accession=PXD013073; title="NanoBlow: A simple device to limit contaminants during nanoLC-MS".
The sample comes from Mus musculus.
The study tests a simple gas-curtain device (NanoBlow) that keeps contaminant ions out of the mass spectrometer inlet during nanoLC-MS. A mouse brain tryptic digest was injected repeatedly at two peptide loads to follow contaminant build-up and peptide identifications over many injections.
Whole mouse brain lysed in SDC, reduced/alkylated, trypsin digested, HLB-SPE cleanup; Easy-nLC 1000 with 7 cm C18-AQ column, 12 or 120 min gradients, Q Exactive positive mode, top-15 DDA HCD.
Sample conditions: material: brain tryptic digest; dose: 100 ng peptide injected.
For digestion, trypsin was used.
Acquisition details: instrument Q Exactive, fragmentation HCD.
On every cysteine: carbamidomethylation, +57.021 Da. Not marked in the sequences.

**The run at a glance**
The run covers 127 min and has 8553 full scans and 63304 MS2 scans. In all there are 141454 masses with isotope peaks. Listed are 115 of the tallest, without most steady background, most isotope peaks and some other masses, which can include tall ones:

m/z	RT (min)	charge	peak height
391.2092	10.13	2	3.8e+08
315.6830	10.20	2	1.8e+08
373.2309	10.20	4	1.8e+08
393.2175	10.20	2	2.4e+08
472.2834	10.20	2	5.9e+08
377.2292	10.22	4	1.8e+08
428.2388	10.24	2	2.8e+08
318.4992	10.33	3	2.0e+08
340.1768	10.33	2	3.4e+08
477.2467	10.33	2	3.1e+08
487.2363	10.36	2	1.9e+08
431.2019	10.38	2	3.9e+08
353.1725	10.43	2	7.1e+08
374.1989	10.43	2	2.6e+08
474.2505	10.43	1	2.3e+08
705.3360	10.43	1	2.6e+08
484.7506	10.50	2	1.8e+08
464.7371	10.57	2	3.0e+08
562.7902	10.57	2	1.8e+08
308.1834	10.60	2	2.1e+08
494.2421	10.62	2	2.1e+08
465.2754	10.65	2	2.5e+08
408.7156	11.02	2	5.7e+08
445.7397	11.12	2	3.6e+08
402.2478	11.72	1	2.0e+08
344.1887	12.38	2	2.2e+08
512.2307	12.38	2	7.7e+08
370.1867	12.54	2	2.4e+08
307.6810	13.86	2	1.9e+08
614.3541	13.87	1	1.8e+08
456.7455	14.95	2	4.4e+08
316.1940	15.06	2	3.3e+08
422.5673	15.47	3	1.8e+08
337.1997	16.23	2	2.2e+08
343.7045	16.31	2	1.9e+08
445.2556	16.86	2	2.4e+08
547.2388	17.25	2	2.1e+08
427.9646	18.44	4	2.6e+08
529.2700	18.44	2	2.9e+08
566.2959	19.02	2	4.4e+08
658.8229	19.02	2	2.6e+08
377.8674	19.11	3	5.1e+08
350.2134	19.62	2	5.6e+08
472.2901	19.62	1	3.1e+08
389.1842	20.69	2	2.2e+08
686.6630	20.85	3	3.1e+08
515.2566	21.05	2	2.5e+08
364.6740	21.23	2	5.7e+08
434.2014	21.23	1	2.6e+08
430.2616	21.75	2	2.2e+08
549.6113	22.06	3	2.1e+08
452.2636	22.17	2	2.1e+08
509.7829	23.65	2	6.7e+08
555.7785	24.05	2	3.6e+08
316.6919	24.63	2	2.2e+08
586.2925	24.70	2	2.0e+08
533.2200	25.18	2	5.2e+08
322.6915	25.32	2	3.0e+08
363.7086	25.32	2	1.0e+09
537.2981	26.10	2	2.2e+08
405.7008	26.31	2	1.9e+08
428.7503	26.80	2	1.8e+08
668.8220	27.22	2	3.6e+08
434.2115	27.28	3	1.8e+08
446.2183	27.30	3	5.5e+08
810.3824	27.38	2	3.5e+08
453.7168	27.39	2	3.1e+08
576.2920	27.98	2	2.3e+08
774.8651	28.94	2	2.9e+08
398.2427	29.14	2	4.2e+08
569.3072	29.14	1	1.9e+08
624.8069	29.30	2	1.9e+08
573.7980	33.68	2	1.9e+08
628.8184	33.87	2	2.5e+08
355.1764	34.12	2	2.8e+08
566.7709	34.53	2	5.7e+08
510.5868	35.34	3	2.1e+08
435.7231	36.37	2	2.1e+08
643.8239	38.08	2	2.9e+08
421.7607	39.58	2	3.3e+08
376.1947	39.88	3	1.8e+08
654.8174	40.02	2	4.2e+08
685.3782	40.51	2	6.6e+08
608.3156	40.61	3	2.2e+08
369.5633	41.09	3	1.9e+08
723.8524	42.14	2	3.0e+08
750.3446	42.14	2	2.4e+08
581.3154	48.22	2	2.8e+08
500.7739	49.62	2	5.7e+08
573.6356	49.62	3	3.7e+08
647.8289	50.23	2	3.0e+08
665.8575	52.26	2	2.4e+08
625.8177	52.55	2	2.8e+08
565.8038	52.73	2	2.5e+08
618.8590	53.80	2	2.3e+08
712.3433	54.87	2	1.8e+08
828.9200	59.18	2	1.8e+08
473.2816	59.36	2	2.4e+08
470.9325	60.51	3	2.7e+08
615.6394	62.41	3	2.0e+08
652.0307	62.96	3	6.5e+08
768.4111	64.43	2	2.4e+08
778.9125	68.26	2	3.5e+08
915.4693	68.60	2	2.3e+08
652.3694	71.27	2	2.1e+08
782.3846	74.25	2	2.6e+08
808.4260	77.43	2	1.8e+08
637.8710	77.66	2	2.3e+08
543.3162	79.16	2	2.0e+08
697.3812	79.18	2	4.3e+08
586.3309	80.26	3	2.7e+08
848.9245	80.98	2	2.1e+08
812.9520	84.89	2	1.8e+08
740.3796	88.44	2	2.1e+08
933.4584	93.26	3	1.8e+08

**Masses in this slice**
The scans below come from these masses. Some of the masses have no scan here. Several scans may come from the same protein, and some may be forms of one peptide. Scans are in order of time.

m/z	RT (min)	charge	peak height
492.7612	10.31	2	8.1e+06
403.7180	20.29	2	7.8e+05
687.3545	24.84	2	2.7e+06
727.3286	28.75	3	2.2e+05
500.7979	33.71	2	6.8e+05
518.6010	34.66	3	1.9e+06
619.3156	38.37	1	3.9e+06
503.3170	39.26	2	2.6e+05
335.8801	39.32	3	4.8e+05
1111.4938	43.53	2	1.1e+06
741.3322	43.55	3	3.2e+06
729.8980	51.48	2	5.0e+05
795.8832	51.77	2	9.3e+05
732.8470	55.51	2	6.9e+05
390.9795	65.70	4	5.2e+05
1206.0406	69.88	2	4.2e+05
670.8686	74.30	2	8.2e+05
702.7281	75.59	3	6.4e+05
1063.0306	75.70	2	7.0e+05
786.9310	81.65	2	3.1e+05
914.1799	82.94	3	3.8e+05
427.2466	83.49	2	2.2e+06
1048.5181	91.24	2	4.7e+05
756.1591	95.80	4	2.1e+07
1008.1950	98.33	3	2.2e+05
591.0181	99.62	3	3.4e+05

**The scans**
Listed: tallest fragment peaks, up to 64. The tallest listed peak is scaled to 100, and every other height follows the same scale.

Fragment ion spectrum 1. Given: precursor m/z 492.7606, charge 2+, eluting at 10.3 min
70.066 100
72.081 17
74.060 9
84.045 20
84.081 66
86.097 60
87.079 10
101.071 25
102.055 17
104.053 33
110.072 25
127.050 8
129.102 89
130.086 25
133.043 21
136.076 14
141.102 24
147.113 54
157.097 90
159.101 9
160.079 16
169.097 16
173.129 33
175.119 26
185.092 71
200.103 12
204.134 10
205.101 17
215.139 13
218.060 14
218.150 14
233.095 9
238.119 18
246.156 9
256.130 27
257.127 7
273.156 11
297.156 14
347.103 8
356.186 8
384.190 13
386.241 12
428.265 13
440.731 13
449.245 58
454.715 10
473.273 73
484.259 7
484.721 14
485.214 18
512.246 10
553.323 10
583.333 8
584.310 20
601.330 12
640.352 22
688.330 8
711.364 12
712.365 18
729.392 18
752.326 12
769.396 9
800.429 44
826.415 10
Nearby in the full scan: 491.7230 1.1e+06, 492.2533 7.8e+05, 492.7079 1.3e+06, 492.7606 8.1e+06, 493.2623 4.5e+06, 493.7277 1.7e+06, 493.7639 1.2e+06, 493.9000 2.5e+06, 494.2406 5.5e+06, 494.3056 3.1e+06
Peak assignments:
147.113 → y1
218.150 → y2
473.273 → y5
601.330 → y6
729.392 → y7
800.429 → y8
449.245 → y9++
185.092 → b2
256.130 → b3
384.190 → b4
512.246 → b5
129.102 → y1-H2O
130.086 → y1-NH3
584.310 → y6-NH3
712.365 → y7-NH3
440.731 → y9-NH3++
238.119 → b3-H2O
157.097 → a2
141.102 → int. PA-CO
169.097 → int. PA
200.103 → int. AQ
257.127 → int. QQ
297.156 → int. PAQ
70.066 → imm. P
74.060 → imm. T
84.045 → imm. Q-NH3
84.081 → imm. K-NH3
101.071 → imm. Q
Putative peptide: SPAQQPGTAK
Assignment confidence: very strong
Not ruled out: nothing close

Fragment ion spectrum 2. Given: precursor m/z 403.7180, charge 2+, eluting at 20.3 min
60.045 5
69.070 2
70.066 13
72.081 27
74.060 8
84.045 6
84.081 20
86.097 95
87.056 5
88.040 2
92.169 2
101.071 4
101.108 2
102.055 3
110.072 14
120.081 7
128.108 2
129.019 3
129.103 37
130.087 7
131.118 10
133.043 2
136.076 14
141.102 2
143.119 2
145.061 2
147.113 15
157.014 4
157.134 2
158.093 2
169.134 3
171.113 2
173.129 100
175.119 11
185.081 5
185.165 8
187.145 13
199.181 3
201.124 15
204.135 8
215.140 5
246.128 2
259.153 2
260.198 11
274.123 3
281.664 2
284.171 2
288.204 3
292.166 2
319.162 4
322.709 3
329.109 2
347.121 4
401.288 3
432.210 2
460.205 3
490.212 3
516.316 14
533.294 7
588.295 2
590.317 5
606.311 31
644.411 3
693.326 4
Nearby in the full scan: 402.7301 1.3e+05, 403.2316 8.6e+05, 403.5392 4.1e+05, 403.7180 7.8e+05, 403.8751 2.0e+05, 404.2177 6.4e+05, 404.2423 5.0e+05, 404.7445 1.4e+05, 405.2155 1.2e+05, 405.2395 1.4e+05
Peak assignments:
147.113 → y1
260.198 → y2
606.311 → y6
201.124 → b2
432.210 → b5
129.103 → y1-H2O
130.087 → y1-NH3
588.295 → y6-H2O
60.045 → a1
173.129 → a2
143.119 → int. LG-CO
145.061 → int. GS
171.113 → int. LG
347.121 → int. GSSD
84.081 → imm. K-NH3
86.097 → imm. L/I
88.040 → imm. D
101.108 → imm. K
Putative peptide: SLGSSDLK
Assignment confidence: very strong
Not ruled out: nothing close

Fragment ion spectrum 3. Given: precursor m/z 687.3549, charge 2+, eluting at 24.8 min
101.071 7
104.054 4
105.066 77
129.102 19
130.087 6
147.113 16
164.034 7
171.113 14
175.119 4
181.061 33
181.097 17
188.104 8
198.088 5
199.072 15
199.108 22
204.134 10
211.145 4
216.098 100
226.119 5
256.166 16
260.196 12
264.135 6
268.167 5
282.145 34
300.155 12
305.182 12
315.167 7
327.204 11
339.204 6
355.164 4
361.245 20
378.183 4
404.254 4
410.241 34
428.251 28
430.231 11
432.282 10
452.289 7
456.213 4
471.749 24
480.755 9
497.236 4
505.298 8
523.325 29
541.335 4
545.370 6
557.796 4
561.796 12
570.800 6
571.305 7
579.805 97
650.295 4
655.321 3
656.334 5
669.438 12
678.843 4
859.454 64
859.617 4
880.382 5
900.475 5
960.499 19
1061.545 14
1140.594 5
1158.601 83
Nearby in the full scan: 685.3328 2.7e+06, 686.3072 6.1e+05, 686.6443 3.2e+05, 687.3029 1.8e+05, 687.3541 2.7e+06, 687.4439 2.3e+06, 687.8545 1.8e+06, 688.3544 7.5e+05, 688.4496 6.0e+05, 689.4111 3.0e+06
Peak assignments:
147.113 → y1
204.134 → y2
305.182 → y3
404.254 → y4
505.298 → y5
859.454 → y8
430.231 → y8++
960.499 → y9
480.755 → y9++
1061.545 → y10
1158.601 → y11
579.805 → y11++
216.098 → b2
129.102 → y1-H2O
130.087 → y1-NH3
471.749 → y9-H2O++
1140.594 → y11-H2O
570.800 → y11-H2O++
198.088 → b2-H2O
199.072 → b2-NH3
497.236 → b5-H2O
188.104 → a2
171.113 → int. PT-CO
181.097 → int. PT-H2O
199.108 → int. PT
226.119 → int. QP
282.145 → int. PTT-H2O
300.155 → int. PTT
355.164 → int. PQE
456.213 → int. TPQE
101.071 → imm. Q
571.305 → y11-H2O++ isotope
Putative peptide: SQPTTPQETVTGK
Assignment confidence: very strong
Not ruled out: nothing close

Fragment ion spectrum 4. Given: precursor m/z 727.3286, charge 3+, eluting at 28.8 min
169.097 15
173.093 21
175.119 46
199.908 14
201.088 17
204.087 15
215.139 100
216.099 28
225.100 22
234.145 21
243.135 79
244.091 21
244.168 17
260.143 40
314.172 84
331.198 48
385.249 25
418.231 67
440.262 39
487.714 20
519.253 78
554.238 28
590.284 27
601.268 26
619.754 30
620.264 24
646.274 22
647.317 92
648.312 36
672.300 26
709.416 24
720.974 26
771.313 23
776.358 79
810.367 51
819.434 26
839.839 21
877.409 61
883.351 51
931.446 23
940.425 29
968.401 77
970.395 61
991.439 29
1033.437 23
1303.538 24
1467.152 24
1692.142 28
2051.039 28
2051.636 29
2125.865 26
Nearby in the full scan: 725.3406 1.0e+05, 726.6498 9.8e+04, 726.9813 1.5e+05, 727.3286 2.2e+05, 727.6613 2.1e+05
Peak assignments:
175.119 → y1
519.253 → y4
647.317 → y5
776.358 → y6
877.409 → y7
991.439 → y8
260.143 → b2
931.446 → b9
487.714 → y8-NH3++
1303.538 → y11-NH3
601.268 → int. PAMETA
Putative peptide: MKPAMETAAEENTEQSQER
Assignment confidence: strong
Not ruled out: nothing close

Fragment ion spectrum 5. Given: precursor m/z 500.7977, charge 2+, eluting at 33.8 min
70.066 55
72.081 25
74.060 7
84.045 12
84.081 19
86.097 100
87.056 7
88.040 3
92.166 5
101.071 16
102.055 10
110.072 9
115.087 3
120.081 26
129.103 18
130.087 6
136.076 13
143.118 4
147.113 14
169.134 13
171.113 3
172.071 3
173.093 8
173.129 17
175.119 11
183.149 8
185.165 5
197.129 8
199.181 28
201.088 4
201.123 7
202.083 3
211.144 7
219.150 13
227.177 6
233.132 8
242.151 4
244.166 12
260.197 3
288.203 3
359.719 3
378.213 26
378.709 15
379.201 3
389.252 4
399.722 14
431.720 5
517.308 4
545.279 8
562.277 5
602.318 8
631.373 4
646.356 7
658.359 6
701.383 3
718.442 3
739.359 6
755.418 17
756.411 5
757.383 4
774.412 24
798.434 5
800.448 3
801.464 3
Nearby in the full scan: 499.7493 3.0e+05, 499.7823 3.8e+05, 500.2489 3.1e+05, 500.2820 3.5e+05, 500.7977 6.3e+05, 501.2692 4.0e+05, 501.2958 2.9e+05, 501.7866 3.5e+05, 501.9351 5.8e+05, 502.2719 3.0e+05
Peak assignments:
175.119 → y1
288.203 → y2
389.252 → y3
517.308 → y4
646.356 → y5
774.412 → y6
227.177 → b2
757.383 → y6-NH3
199.181 → a2
74.060 → imm. T
84.045 → imm. E-H2O
86.097 → imm. L/I
101.071 → imm. Q
102.055 → imm. E
Putative peptide: LLQEQTLR
Assignment confidence: strong
Not ruled out: nothing close

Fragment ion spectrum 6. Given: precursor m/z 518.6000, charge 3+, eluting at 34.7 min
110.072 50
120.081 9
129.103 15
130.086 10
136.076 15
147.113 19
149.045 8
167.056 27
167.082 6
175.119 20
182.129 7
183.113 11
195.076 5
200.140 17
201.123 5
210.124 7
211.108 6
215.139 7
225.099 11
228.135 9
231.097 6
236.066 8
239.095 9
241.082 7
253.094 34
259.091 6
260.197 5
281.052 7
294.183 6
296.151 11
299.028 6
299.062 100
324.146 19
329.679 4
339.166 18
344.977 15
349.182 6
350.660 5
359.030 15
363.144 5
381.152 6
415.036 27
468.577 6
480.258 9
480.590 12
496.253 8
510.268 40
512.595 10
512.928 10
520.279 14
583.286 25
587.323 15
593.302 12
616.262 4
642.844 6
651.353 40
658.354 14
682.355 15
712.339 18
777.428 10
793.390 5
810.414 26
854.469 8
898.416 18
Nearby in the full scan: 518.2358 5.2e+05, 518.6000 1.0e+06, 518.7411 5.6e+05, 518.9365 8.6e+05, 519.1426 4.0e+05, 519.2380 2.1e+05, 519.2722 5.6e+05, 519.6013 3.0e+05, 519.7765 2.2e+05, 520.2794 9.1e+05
Peak assignments:
175.119 → y1
658.354 → y6
329.679 → y6++
854.469 → y8
587.323 → y10++
651.353 → y11++
480.258 → y12+++
253.094 → b2
381.152 → b3
350.660 → b5++
642.844 → y11-NH3++
236.066 → b2-NH3
363.144 → b3-H2O
225.099 → a2
512.595 → parent-H2O+++
512.928 → parent-NH3+++
294.183 → int. PVP
110.072 → imm. H
136.076 → imm. Y
480.590 → y12+++ isotope
Putative peptide: N(+0.98)HQYRPVPTLGDR
Assignment confidence: moderate
Not ruled out: nothing close

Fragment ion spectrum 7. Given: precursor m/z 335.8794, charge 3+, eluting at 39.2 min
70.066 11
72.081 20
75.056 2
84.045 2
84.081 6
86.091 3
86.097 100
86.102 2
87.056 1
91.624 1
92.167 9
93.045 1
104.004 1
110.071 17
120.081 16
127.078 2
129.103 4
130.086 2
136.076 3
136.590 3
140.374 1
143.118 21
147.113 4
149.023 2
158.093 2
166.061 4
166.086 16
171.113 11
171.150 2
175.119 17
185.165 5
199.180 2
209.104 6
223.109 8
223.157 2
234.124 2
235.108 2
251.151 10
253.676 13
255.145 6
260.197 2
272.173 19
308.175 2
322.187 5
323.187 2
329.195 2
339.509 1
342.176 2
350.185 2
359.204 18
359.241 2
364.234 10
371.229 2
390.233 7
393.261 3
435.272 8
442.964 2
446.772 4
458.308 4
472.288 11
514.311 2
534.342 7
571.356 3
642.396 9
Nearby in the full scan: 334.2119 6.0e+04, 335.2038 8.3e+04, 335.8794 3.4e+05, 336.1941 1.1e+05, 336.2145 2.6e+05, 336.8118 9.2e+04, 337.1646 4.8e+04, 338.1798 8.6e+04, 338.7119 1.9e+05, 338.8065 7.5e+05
Peak assignments:
175.119 → y1
272.173 → y2
136.590 → y2++
359.204 → y3
472.288 → y4
571.356 → y5
642.396 → y6
390.233 → y7++
446.772 → y8++
364.234 → b3
435.272 → b4
534.342 → b5
158.093 → y1-NH3
255.145 → y2-NH3
342.176 → y3-NH3
199.180 → a2
143.118 → int. AV-CO
171.113 → int. AV
209.104 → int. HA
223.157 → int. LH-CO
251.151 → int. LH
308.175 → int. HAV
322.187 → int. LHA
371.229 → int. AVLS
70.066 → imm. P
72.081 → imm. V
86.097 → imm. L/I
110.071 → imm. H
Putative peptide: LLHAVLSPR
Assignment confidence: very strong
Not ruled out: nothing close

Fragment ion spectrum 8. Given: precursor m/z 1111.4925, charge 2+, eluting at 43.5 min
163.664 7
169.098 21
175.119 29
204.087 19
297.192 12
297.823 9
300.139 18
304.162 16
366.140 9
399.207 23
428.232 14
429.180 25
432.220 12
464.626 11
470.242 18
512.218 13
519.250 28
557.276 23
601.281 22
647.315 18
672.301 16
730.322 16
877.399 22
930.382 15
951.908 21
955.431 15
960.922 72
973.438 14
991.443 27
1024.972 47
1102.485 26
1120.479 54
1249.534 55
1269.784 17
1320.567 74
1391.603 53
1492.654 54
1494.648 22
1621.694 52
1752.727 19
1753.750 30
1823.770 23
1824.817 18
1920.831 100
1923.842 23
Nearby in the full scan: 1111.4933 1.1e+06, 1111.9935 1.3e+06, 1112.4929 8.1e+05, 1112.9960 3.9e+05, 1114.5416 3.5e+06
Against scan 4, this peptide measures about 42.01 Da heavier. The peaks in common include scan 4's y1, y4, y5, y7 and y8. Moved by the same mass: scan 4's b9 to 973.438.
Peak assignments:
175.119 → y1
304.162 → y2
432.220 → y3
519.250 → y4
647.315 → y5
877.399 → y7
991.443 → y8
1120.479 → y9
1249.534 → y10
1320.567 → y11
1391.603 → y12
1492.654 → y13
1621.694 → y14
1752.727 → y15
1823.770 → y16
1920.831 → y17
960.922 → y17++
1024.972 → y18++
399.207 → b3
470.242 → b4
601.281 → b5
730.322 → b6
973.438 → b9
1102.485 → b10
951.908 → y17-H2O++
955.431 → b9-H2O
169.098 → int. PA
297.192 → int. KPA
300.139 → int. PAM
428.232 → int. KPAM
429.180 → int. PAME
Putative peptide: (+42.01)-MKPAMETAAEENTEQSQER
Assignment confidence: very strong
Not ruled out: nothing close

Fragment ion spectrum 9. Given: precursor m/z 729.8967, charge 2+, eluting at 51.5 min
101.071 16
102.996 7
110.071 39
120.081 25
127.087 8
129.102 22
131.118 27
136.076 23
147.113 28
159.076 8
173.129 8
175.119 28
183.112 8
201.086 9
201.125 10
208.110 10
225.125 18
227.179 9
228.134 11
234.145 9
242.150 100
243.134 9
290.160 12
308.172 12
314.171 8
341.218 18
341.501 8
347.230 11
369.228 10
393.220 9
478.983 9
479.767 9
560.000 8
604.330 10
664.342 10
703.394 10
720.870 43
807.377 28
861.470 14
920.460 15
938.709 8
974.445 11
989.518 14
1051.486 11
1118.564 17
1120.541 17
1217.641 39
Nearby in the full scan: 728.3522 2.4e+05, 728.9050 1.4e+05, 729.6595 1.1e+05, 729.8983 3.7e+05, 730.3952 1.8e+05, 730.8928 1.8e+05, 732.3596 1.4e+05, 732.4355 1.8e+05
Peak assignments:
147.113 → y1
234.145 → y2
347.230 → y3
604.330 → y5
703.394 → y6
861.470 → y8
989.518 → y9
1118.564 → y10
1217.641 → y11
242.150 → b2
341.218 → b3
129.102 → y1-H2O
664.342 → y12-H2O++
225.125 → b2-NH3
101.071 → imm. Q
Putative peptide: LQVEQSAVQELSK
Assignment confidence: very strong
Not ruled out: nothing close

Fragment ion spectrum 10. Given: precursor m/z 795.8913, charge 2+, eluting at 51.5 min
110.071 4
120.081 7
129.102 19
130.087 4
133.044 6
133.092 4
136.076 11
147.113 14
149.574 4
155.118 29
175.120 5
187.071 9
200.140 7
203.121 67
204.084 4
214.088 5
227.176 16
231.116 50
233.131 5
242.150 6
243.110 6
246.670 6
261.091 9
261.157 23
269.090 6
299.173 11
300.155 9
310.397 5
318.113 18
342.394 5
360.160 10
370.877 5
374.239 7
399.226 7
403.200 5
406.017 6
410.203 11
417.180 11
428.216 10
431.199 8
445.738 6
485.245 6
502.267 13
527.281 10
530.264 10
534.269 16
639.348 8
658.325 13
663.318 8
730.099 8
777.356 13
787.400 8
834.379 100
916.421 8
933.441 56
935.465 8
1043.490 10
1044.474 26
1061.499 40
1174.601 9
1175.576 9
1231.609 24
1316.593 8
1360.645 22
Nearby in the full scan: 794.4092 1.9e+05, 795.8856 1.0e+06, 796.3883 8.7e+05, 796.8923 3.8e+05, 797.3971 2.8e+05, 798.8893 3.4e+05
Peak assignments:
147.113 → y1
261.157 → y2
374.239 → y3
534.269 → y4
663.318 → y5
777.356 → y6
834.379 → y7
933.441 → y8
1061.499 → y9
1174.601 → y10
1231.609 → y11
1360.645 → y12
231.116 → b2
360.160 → b3
417.180 → b4
530.264 → b5
658.325 → b6
129.102 → y1-H2O
130.087 → y1-NH3
916.421 → y8-NH3
1043.490 → y9-H2O
1044.474 → y9-NH3
203.121 → a2
502.267 → a5
187.071 → int. EG
242.150 → int. LQ
261.091 → int. ME
299.173 → int. GLQ
300.155 → int. EGL
318.113 → int. MEG
428.216 → int. EGLQ
431.199 → int. MEGL
133.044 → imm. C(cam)
Putative peptide: VMEGLQVGNECLNK
Assignment confidence: very strong
Not ruled out: nothing close

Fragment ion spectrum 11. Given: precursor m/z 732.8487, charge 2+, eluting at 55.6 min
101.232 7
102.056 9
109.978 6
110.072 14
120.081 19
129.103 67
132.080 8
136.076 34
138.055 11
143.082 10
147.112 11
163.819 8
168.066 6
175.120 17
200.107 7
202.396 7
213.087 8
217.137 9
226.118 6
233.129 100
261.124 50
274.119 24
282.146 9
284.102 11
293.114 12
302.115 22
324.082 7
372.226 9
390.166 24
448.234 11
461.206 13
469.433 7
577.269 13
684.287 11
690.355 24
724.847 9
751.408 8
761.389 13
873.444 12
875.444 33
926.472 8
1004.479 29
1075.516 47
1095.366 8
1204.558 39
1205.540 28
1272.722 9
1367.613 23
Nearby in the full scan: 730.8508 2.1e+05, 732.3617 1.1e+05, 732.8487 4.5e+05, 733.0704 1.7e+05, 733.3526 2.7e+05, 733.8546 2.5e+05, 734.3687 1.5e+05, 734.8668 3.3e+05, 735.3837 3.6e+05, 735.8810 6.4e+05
Peak assignments:
175.120 → y1
448.234 → y3
577.269 → y4
690.355 → y5
761.389 → y6
875.444 → y7
1004.479 → y8
1075.516 → y9
1204.558 → y10
1367.613 → y11
261.124 → b2
390.166 → b3
461.206 → b4
233.129 → a2
274.119 → int. SW
293.114 → int. YE
102.056 → imm. E
136.076 → imm. Y
Putative peptide: PYEAENAIESWR
Assignment confidence: very strong
Not ruled out: nothing close

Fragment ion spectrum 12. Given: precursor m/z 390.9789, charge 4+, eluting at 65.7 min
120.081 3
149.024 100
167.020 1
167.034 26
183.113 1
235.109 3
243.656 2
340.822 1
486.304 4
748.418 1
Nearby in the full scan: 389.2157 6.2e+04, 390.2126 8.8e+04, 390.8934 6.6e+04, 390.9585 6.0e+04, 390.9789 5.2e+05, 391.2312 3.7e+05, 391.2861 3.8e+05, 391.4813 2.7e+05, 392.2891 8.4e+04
Peak assignments:
486.304 → y4
243.656 → y4++
120.081 → imm. F
Putative peptide: LDFLRPFSVPNKK
Assignment confidence: weak
Not ruled out: nothing close

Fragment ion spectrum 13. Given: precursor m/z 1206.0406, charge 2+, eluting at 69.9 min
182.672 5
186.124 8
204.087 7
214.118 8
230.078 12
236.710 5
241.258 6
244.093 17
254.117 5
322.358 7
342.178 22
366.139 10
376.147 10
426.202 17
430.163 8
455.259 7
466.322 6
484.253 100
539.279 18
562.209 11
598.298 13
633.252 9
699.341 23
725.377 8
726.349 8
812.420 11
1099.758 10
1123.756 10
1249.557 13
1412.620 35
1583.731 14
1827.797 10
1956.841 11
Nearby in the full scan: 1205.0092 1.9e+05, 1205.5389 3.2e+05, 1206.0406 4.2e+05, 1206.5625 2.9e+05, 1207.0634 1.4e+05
Peak assignments: no ion series assigned
Putative peptide: unidentified

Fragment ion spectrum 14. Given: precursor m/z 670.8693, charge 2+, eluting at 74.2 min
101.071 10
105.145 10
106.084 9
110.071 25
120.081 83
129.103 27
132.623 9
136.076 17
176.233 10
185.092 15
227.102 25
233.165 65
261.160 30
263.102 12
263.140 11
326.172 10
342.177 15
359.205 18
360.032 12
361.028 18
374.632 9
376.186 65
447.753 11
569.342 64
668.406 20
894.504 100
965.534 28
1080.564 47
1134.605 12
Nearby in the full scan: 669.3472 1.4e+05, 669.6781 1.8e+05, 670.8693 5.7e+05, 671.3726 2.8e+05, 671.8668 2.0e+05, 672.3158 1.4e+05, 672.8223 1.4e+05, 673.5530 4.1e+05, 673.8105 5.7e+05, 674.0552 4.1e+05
Peak assignments:
359.205 → y3
569.342 → y5
668.406 → y6
894.504 → y8
447.753 → y8++
965.534 → y9
1080.564 → y10
261.160 → b2
376.186 → b3
342.177 → y3-NH3
233.165 → a2
185.092 → int. PS
227.102 → int. PE
263.102 → int. FD
326.172 → int. PEV
120.081 → imm. F
Putative peptide: LFDAPEVPLPSR
Assignment confidence: very strong
Not ruled out: nothing close

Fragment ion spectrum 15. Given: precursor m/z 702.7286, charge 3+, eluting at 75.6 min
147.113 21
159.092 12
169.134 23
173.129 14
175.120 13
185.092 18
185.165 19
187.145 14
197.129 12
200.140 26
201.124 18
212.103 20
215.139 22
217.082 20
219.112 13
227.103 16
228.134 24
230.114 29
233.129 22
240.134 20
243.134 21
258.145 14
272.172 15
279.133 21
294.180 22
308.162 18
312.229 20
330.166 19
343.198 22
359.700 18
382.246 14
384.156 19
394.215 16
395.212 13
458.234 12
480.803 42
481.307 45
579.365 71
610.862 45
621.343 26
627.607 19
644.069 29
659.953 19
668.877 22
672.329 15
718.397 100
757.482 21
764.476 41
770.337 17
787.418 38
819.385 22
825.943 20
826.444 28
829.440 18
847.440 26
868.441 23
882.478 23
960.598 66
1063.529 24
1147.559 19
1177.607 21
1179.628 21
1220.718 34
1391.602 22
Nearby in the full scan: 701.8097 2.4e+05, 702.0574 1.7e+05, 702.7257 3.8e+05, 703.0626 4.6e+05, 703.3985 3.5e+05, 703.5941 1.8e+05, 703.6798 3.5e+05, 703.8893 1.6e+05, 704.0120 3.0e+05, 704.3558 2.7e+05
Peak assignments:
175.120 → y1
272.172 → y2
579.365 → y5
764.476 → y7
960.598 → y9
480.803 → y9++
1220.718 → y11
610.862 → y11++
825.943 → y15++
882.478 → y16++
230.114 → b2
343.198 → b3
212.103 → b2-H2O
868.441 → b8-H2O
330.166 → int. IDT
382.246 → int. PVGK
481.307 → y9++ isotope
826.444 → y15++ isotope
Putative peptide: QTIIDTVDPYPVGKPPLPR
Assignment confidence: very strong
Not ruled out: nothing close

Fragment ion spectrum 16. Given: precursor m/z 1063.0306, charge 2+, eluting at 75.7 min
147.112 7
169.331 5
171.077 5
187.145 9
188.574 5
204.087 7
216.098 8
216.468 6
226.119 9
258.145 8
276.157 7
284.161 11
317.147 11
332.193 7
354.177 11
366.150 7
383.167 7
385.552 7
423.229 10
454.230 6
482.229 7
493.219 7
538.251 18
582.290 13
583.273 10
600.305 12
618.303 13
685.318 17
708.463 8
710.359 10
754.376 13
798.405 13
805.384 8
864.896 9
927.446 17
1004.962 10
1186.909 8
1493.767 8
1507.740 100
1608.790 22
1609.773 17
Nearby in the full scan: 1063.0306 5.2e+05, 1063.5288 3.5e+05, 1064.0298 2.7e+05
Peak assignments:
147.112 → y1
276.157 → y2
423.229 → y3
538.251 → y4
685.318 → y5
798.405 → y6
927.446 → y7
1507.740 → y12
754.376 → y12++
1608.790 → y13
618.303 → b6
258.145 → y2-H2O
284.161 → b3-H2O
600.305 → b6-H2O
216.098 → int. SQ
226.119 → int. PQ
317.147 → int. TSQ
354.177 → int. PQQ
Putative peptide: LSTSQTPQQQVELFDFEK
Assignment confidence: very strong
Not ruled out: nothing close

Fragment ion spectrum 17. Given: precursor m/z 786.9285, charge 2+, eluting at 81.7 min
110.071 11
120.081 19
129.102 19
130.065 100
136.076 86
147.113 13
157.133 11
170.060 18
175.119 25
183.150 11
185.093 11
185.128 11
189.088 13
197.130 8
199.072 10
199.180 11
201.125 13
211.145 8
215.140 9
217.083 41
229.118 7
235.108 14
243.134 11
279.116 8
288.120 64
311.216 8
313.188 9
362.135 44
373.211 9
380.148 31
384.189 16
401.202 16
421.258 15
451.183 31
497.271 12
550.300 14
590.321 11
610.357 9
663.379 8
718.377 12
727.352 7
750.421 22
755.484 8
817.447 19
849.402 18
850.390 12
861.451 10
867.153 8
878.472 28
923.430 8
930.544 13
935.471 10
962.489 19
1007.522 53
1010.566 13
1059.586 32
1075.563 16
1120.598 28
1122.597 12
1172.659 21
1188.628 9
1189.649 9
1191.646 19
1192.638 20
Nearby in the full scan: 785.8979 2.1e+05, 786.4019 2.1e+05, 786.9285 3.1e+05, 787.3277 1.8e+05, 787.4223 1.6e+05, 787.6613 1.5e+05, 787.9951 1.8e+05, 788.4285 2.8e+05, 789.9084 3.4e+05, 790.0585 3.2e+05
Peak assignments:
147.113 → y1
590.321 → y5
718.377 → y6
817.447 → y7
930.544 → y8
1059.586 → y9
1172.659 → y10
217.083 → b2
288.120 → b3
401.202 → b4
129.102 → y1-H2O
199.072 → b2-H2O
189.088 → a2
373.211 → a4
Putative peptide: SEALLELVQDQSLK
Assignment confidence: very strong
Not ruled out: nothing close
Apparently also in the isolation window: DTYALEQSLEFVR [z=2] - y1 175.119, b3 380.148, y3 421.258, b4 451.183, y4 550.300, y6 750.421, y7 878.472, y8 1007.522, y9 1120.598, y10 1191.646

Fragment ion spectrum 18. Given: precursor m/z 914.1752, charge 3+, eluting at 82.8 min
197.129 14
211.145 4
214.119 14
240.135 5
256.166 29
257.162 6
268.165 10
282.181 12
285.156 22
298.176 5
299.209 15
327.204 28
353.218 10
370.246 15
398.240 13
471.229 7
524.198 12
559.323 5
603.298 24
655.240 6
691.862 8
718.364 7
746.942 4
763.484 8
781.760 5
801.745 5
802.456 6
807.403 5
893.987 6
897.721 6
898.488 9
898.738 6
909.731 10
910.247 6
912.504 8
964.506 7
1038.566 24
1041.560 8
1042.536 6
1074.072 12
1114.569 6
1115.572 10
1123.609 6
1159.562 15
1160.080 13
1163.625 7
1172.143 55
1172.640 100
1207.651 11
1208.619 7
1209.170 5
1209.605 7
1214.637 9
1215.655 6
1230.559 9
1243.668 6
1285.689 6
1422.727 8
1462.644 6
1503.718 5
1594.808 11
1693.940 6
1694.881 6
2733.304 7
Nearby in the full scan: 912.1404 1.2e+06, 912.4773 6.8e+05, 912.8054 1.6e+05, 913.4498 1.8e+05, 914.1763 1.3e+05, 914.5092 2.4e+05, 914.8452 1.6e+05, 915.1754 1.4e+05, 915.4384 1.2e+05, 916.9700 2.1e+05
Peak assignments:
1214.637 → y12
1285.689 → y13
1422.727 → y14
1594.808 → y16
1038.566 → y21++
1074.072 → y22++
1123.609 → y23++
1172.143 → y24++
1207.651 → y25++
256.166 → b3
327.204 → b4
398.240 → b5
1163.625 → y24-NH3++
299.209 → a4
370.246 → a5
214.119 → int. AAA
240.135 → int. AAP
268.165 → int. APV
282.181 → int. AIP
285.156 → int. AAAA
298.176 → int. PTV
1172.640 → y24++ isotope
Putative peptide: LAAAAPVAPTAIVTAHADAIPTVEATAAR
Assignment confidence: strong
Not ruled out: nothing close

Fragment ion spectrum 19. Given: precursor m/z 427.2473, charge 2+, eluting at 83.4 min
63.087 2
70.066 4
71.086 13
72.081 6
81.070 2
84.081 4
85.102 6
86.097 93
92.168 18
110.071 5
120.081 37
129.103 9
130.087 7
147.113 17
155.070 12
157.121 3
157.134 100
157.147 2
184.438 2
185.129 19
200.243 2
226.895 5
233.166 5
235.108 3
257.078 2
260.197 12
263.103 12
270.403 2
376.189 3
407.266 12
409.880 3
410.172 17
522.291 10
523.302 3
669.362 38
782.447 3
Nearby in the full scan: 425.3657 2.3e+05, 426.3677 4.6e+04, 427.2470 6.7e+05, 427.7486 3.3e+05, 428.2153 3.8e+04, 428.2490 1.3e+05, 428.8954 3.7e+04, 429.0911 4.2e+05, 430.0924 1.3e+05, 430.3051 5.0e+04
Peak assignments:
147.113 → y1
260.197 → y2
407.266 → y3
522.291 → y4
669.362 → y5
782.447 → y6
185.129 → b2
129.103 → y1-H2O
130.087 → y1-NH3
157.134 → a2
235.108 → int. FD-CO
263.103 → int. FD
376.189 → int. LFD
410.172 → int. FDF
84.081 → imm. K-NH3
86.097 → imm. L/I
120.081 → imm. F
Putative peptide: ALFDFLK
Assignment confidence: very strong
Not ruled out: nothing close

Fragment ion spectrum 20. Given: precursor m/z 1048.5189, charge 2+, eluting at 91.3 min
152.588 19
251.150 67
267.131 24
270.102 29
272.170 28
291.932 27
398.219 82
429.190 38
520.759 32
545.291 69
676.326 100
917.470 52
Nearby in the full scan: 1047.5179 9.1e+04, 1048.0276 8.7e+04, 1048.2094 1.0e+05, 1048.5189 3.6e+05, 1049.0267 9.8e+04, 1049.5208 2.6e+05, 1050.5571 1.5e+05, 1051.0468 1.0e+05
Peak assignments:
676.326 → y6
251.150 → b2
Putative peptide: IHNGESMAYLFRNITVDD selected as M+1
Assignment confidence: very weak
Not ruled out: IHN(+0.98)GESMAYLFRNITVDD [very weak]
Deamidation and a 13C precursor both add about 1 Da.

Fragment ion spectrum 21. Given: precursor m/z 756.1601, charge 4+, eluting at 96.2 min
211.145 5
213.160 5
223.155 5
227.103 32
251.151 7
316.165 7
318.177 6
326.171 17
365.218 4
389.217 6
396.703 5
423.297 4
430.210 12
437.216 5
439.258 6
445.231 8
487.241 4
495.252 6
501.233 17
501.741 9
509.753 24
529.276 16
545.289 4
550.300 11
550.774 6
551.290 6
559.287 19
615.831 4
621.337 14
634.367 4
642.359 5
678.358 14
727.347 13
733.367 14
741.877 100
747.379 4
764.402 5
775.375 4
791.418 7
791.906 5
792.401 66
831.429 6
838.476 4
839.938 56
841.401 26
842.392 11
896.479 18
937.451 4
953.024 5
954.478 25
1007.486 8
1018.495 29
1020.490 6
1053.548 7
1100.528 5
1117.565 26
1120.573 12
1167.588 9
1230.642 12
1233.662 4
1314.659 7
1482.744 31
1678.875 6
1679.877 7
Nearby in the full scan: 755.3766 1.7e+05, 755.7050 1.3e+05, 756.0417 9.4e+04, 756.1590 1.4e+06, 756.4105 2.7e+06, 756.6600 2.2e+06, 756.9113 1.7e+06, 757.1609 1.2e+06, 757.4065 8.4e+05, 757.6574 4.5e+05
Peak assignments:
318.177 → y3
389.217 → y4
727.347 → y8
841.401 → y9
954.478 → y10
1053.548 → y11
1167.588 → y12
1314.659 → y13
1482.744 → y15
741.877 → y15++
791.418 → y16++
1678.875 → y17
839.938 → y17++
896.479 → y18++
953.024 → y19++
251.151 → b2
437.216 → b4
550.300 → b5
621.337 → b6
678.358 → b7
792.401 → b8
396.703 → b8++
445.231 → b9++
1018.495 → b10
509.753 → b10++
1117.565 → b11
559.287 → b11++
1230.642 → b12
615.831 → b12++
937.451 → y10-NH3
733.367 → y15-NH3++
831.429 → y17-NH3++
775.375 → b8-NH3
550.774 → b11-NH3++
223.155 → a2
764.402 → a8
211.145 → int. LP
213.160 → int. VI
227.103 → int. PE
316.165 → int. PAF
326.171 → int. PEV
365.218 → int. PVPA
423.297 → int. VILP
430.210 → int. PAFN
439.258 → int. PEVI
529.276 → int. PAFNV
642.359 → int. PAFNVI
1679.877 → y17 isotope
Putative peptide: HIADLAGNPEVILPVPAFNVINGGSHAGNK
Assignment confidence: very strong
Not ruled out: nothing close

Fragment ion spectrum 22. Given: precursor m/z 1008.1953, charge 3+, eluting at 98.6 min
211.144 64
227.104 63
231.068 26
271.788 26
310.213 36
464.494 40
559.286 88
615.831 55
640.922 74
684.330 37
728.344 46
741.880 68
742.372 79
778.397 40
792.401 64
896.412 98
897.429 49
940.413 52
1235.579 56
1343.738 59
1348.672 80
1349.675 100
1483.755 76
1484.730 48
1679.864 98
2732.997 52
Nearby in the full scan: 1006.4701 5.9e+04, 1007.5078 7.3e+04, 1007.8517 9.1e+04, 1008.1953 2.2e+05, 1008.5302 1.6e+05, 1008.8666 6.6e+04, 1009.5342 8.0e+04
Peak assignments:
728.344 → y8
1483.755 → y15
742.372 → y15++
1679.864 → y17
792.401 → b8
559.286 → b11++
615.831 → b12++
1343.738 → b13
310.213 → int. LPV
Putative peptide: HIADLAGNPEVILPVPAFNVINGGSHAGN(+0.98)K
Assignment confidence: very weak
Not ruled out: HIADLAGNPEVILPVPAFNVIN(+0.98)GGSHAGNK [very weak]
The peaks do not settle the modification site.

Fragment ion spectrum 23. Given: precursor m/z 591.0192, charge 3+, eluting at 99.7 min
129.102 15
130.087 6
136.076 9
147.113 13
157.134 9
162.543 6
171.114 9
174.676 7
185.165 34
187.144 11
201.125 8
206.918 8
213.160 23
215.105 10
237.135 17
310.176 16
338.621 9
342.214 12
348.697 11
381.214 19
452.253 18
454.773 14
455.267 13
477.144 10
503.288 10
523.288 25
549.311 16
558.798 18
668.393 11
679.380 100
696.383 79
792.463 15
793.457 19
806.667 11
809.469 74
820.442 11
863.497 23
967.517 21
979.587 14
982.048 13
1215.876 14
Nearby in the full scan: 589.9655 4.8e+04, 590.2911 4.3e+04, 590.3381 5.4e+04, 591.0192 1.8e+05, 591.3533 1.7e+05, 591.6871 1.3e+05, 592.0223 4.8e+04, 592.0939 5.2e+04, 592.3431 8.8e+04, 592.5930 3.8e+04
Peak assignments:
147.113 → y1
310.176 → y2
381.214 → y3
452.253 → y4
523.288 → y5
679.380 → y7
792.463 → y8
863.497 → y9
237.135 → b2
549.311 → b6
696.383 → b7
348.697 → b7++
809.469 → b8
454.773 → b9++
129.102 → y1-H2O
130.087 → y1-NH3
668.393 → a7
171.114 → int. VA
185.165 → int. IV-CO
213.160 → int. IV
136.076 → imm. Y
Putative peptide: VHIAGAFIVALGVAAAYK
Assignment confidence: very strong
Not ruled out: nothing close

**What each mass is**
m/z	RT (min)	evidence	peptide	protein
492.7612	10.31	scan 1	SPAQQPGTAK	Pclo
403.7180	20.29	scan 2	SLGSSDLK	Hibch
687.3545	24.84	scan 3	SQPTTPQETVTGK	Pclo
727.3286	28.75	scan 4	MKPAMETAAEENTEQSQER	Gpm6b
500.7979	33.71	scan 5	LLQEQTLR	Cacnb1
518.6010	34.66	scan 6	N(+0.98)HQYRPVPTLGDR (uncertain)	a variant or close relative of Gpm6b, if the peptide is right
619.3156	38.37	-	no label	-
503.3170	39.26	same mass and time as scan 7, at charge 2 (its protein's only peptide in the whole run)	LLHAVLSPR	Rgs7 (rests on one peptide)
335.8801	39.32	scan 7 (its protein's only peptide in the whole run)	LLHAVLSPR	Rgs7 (rests on one peptide)
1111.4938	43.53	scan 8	(+42.01)-MKPAMETAAEENTEQSQER	Gpm6b
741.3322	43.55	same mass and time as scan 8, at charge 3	(+42.01)-MKPAMETAAEENTEQSQER	Gpm6b
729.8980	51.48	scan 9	LQVEQSAVQELSK	Syne1
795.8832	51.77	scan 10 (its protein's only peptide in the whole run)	VMEGLQVGNECLNK	Chmp6 (rests on one peptide)
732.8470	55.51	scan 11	PYEAENAIESWR	Capza2
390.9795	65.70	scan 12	LDFLRPFSVPNKK (uncertain)	Psmb7, if the peptide is right
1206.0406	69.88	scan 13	no label	-
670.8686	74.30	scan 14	LFDAPEVPLPSR	Mtor
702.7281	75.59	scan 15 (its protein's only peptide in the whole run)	QTIIDTVDPYPVGKPPLPR	Rapgef2 (rests on one peptide)
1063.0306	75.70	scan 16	LSTSQTPQQQVELFDFEK	Cpt1a
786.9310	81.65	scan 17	SEALLELVQDQSLK	Syne1
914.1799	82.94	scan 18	LAAAAPVAPTAIVTAHADAIPTVEATAAR	Pclo
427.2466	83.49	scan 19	ALFDFLK	Cacnb1 (or a close relative)
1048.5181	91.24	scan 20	IHNGESMAYLFRNITVDD selected as M+1 (only a guess)	Prpsap1, if the peptide is right
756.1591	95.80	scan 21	HIADLAGNPEVILPVPAFNVINGGSHAGNK	Eno1
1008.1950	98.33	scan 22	HIADLAGNPEVILPVPAFNVINGGSHAGN(+0.98)K (only a guess)	Eno1, if the peptide is right
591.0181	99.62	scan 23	VHIAGAFIVALGVAAAYK	Cox6c

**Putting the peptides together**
- Scans 1, 3 and 18: 3 peptides of Protein piccolo (Pclo, Q9QYX7). These scans cover residues 345-354, 856-868 and 2373-2401 of its 5068 residues.
- Scans 5 and 19: 2 peptides of Voltage-dependent L-type calcium channel subunit beta-1 (Cacnb1, Q8R3Z5). These scans cover residues 170-177 and 251-257 of its 597 residues. 1 of the peptides could also come from a close relative.
- Scans 9 and 17: 2 peptides of Nesprin-1 (Syne1, Q6ZWR6). These scans cover residues 3878-3891 and 6553-6565 of its 8799 residues.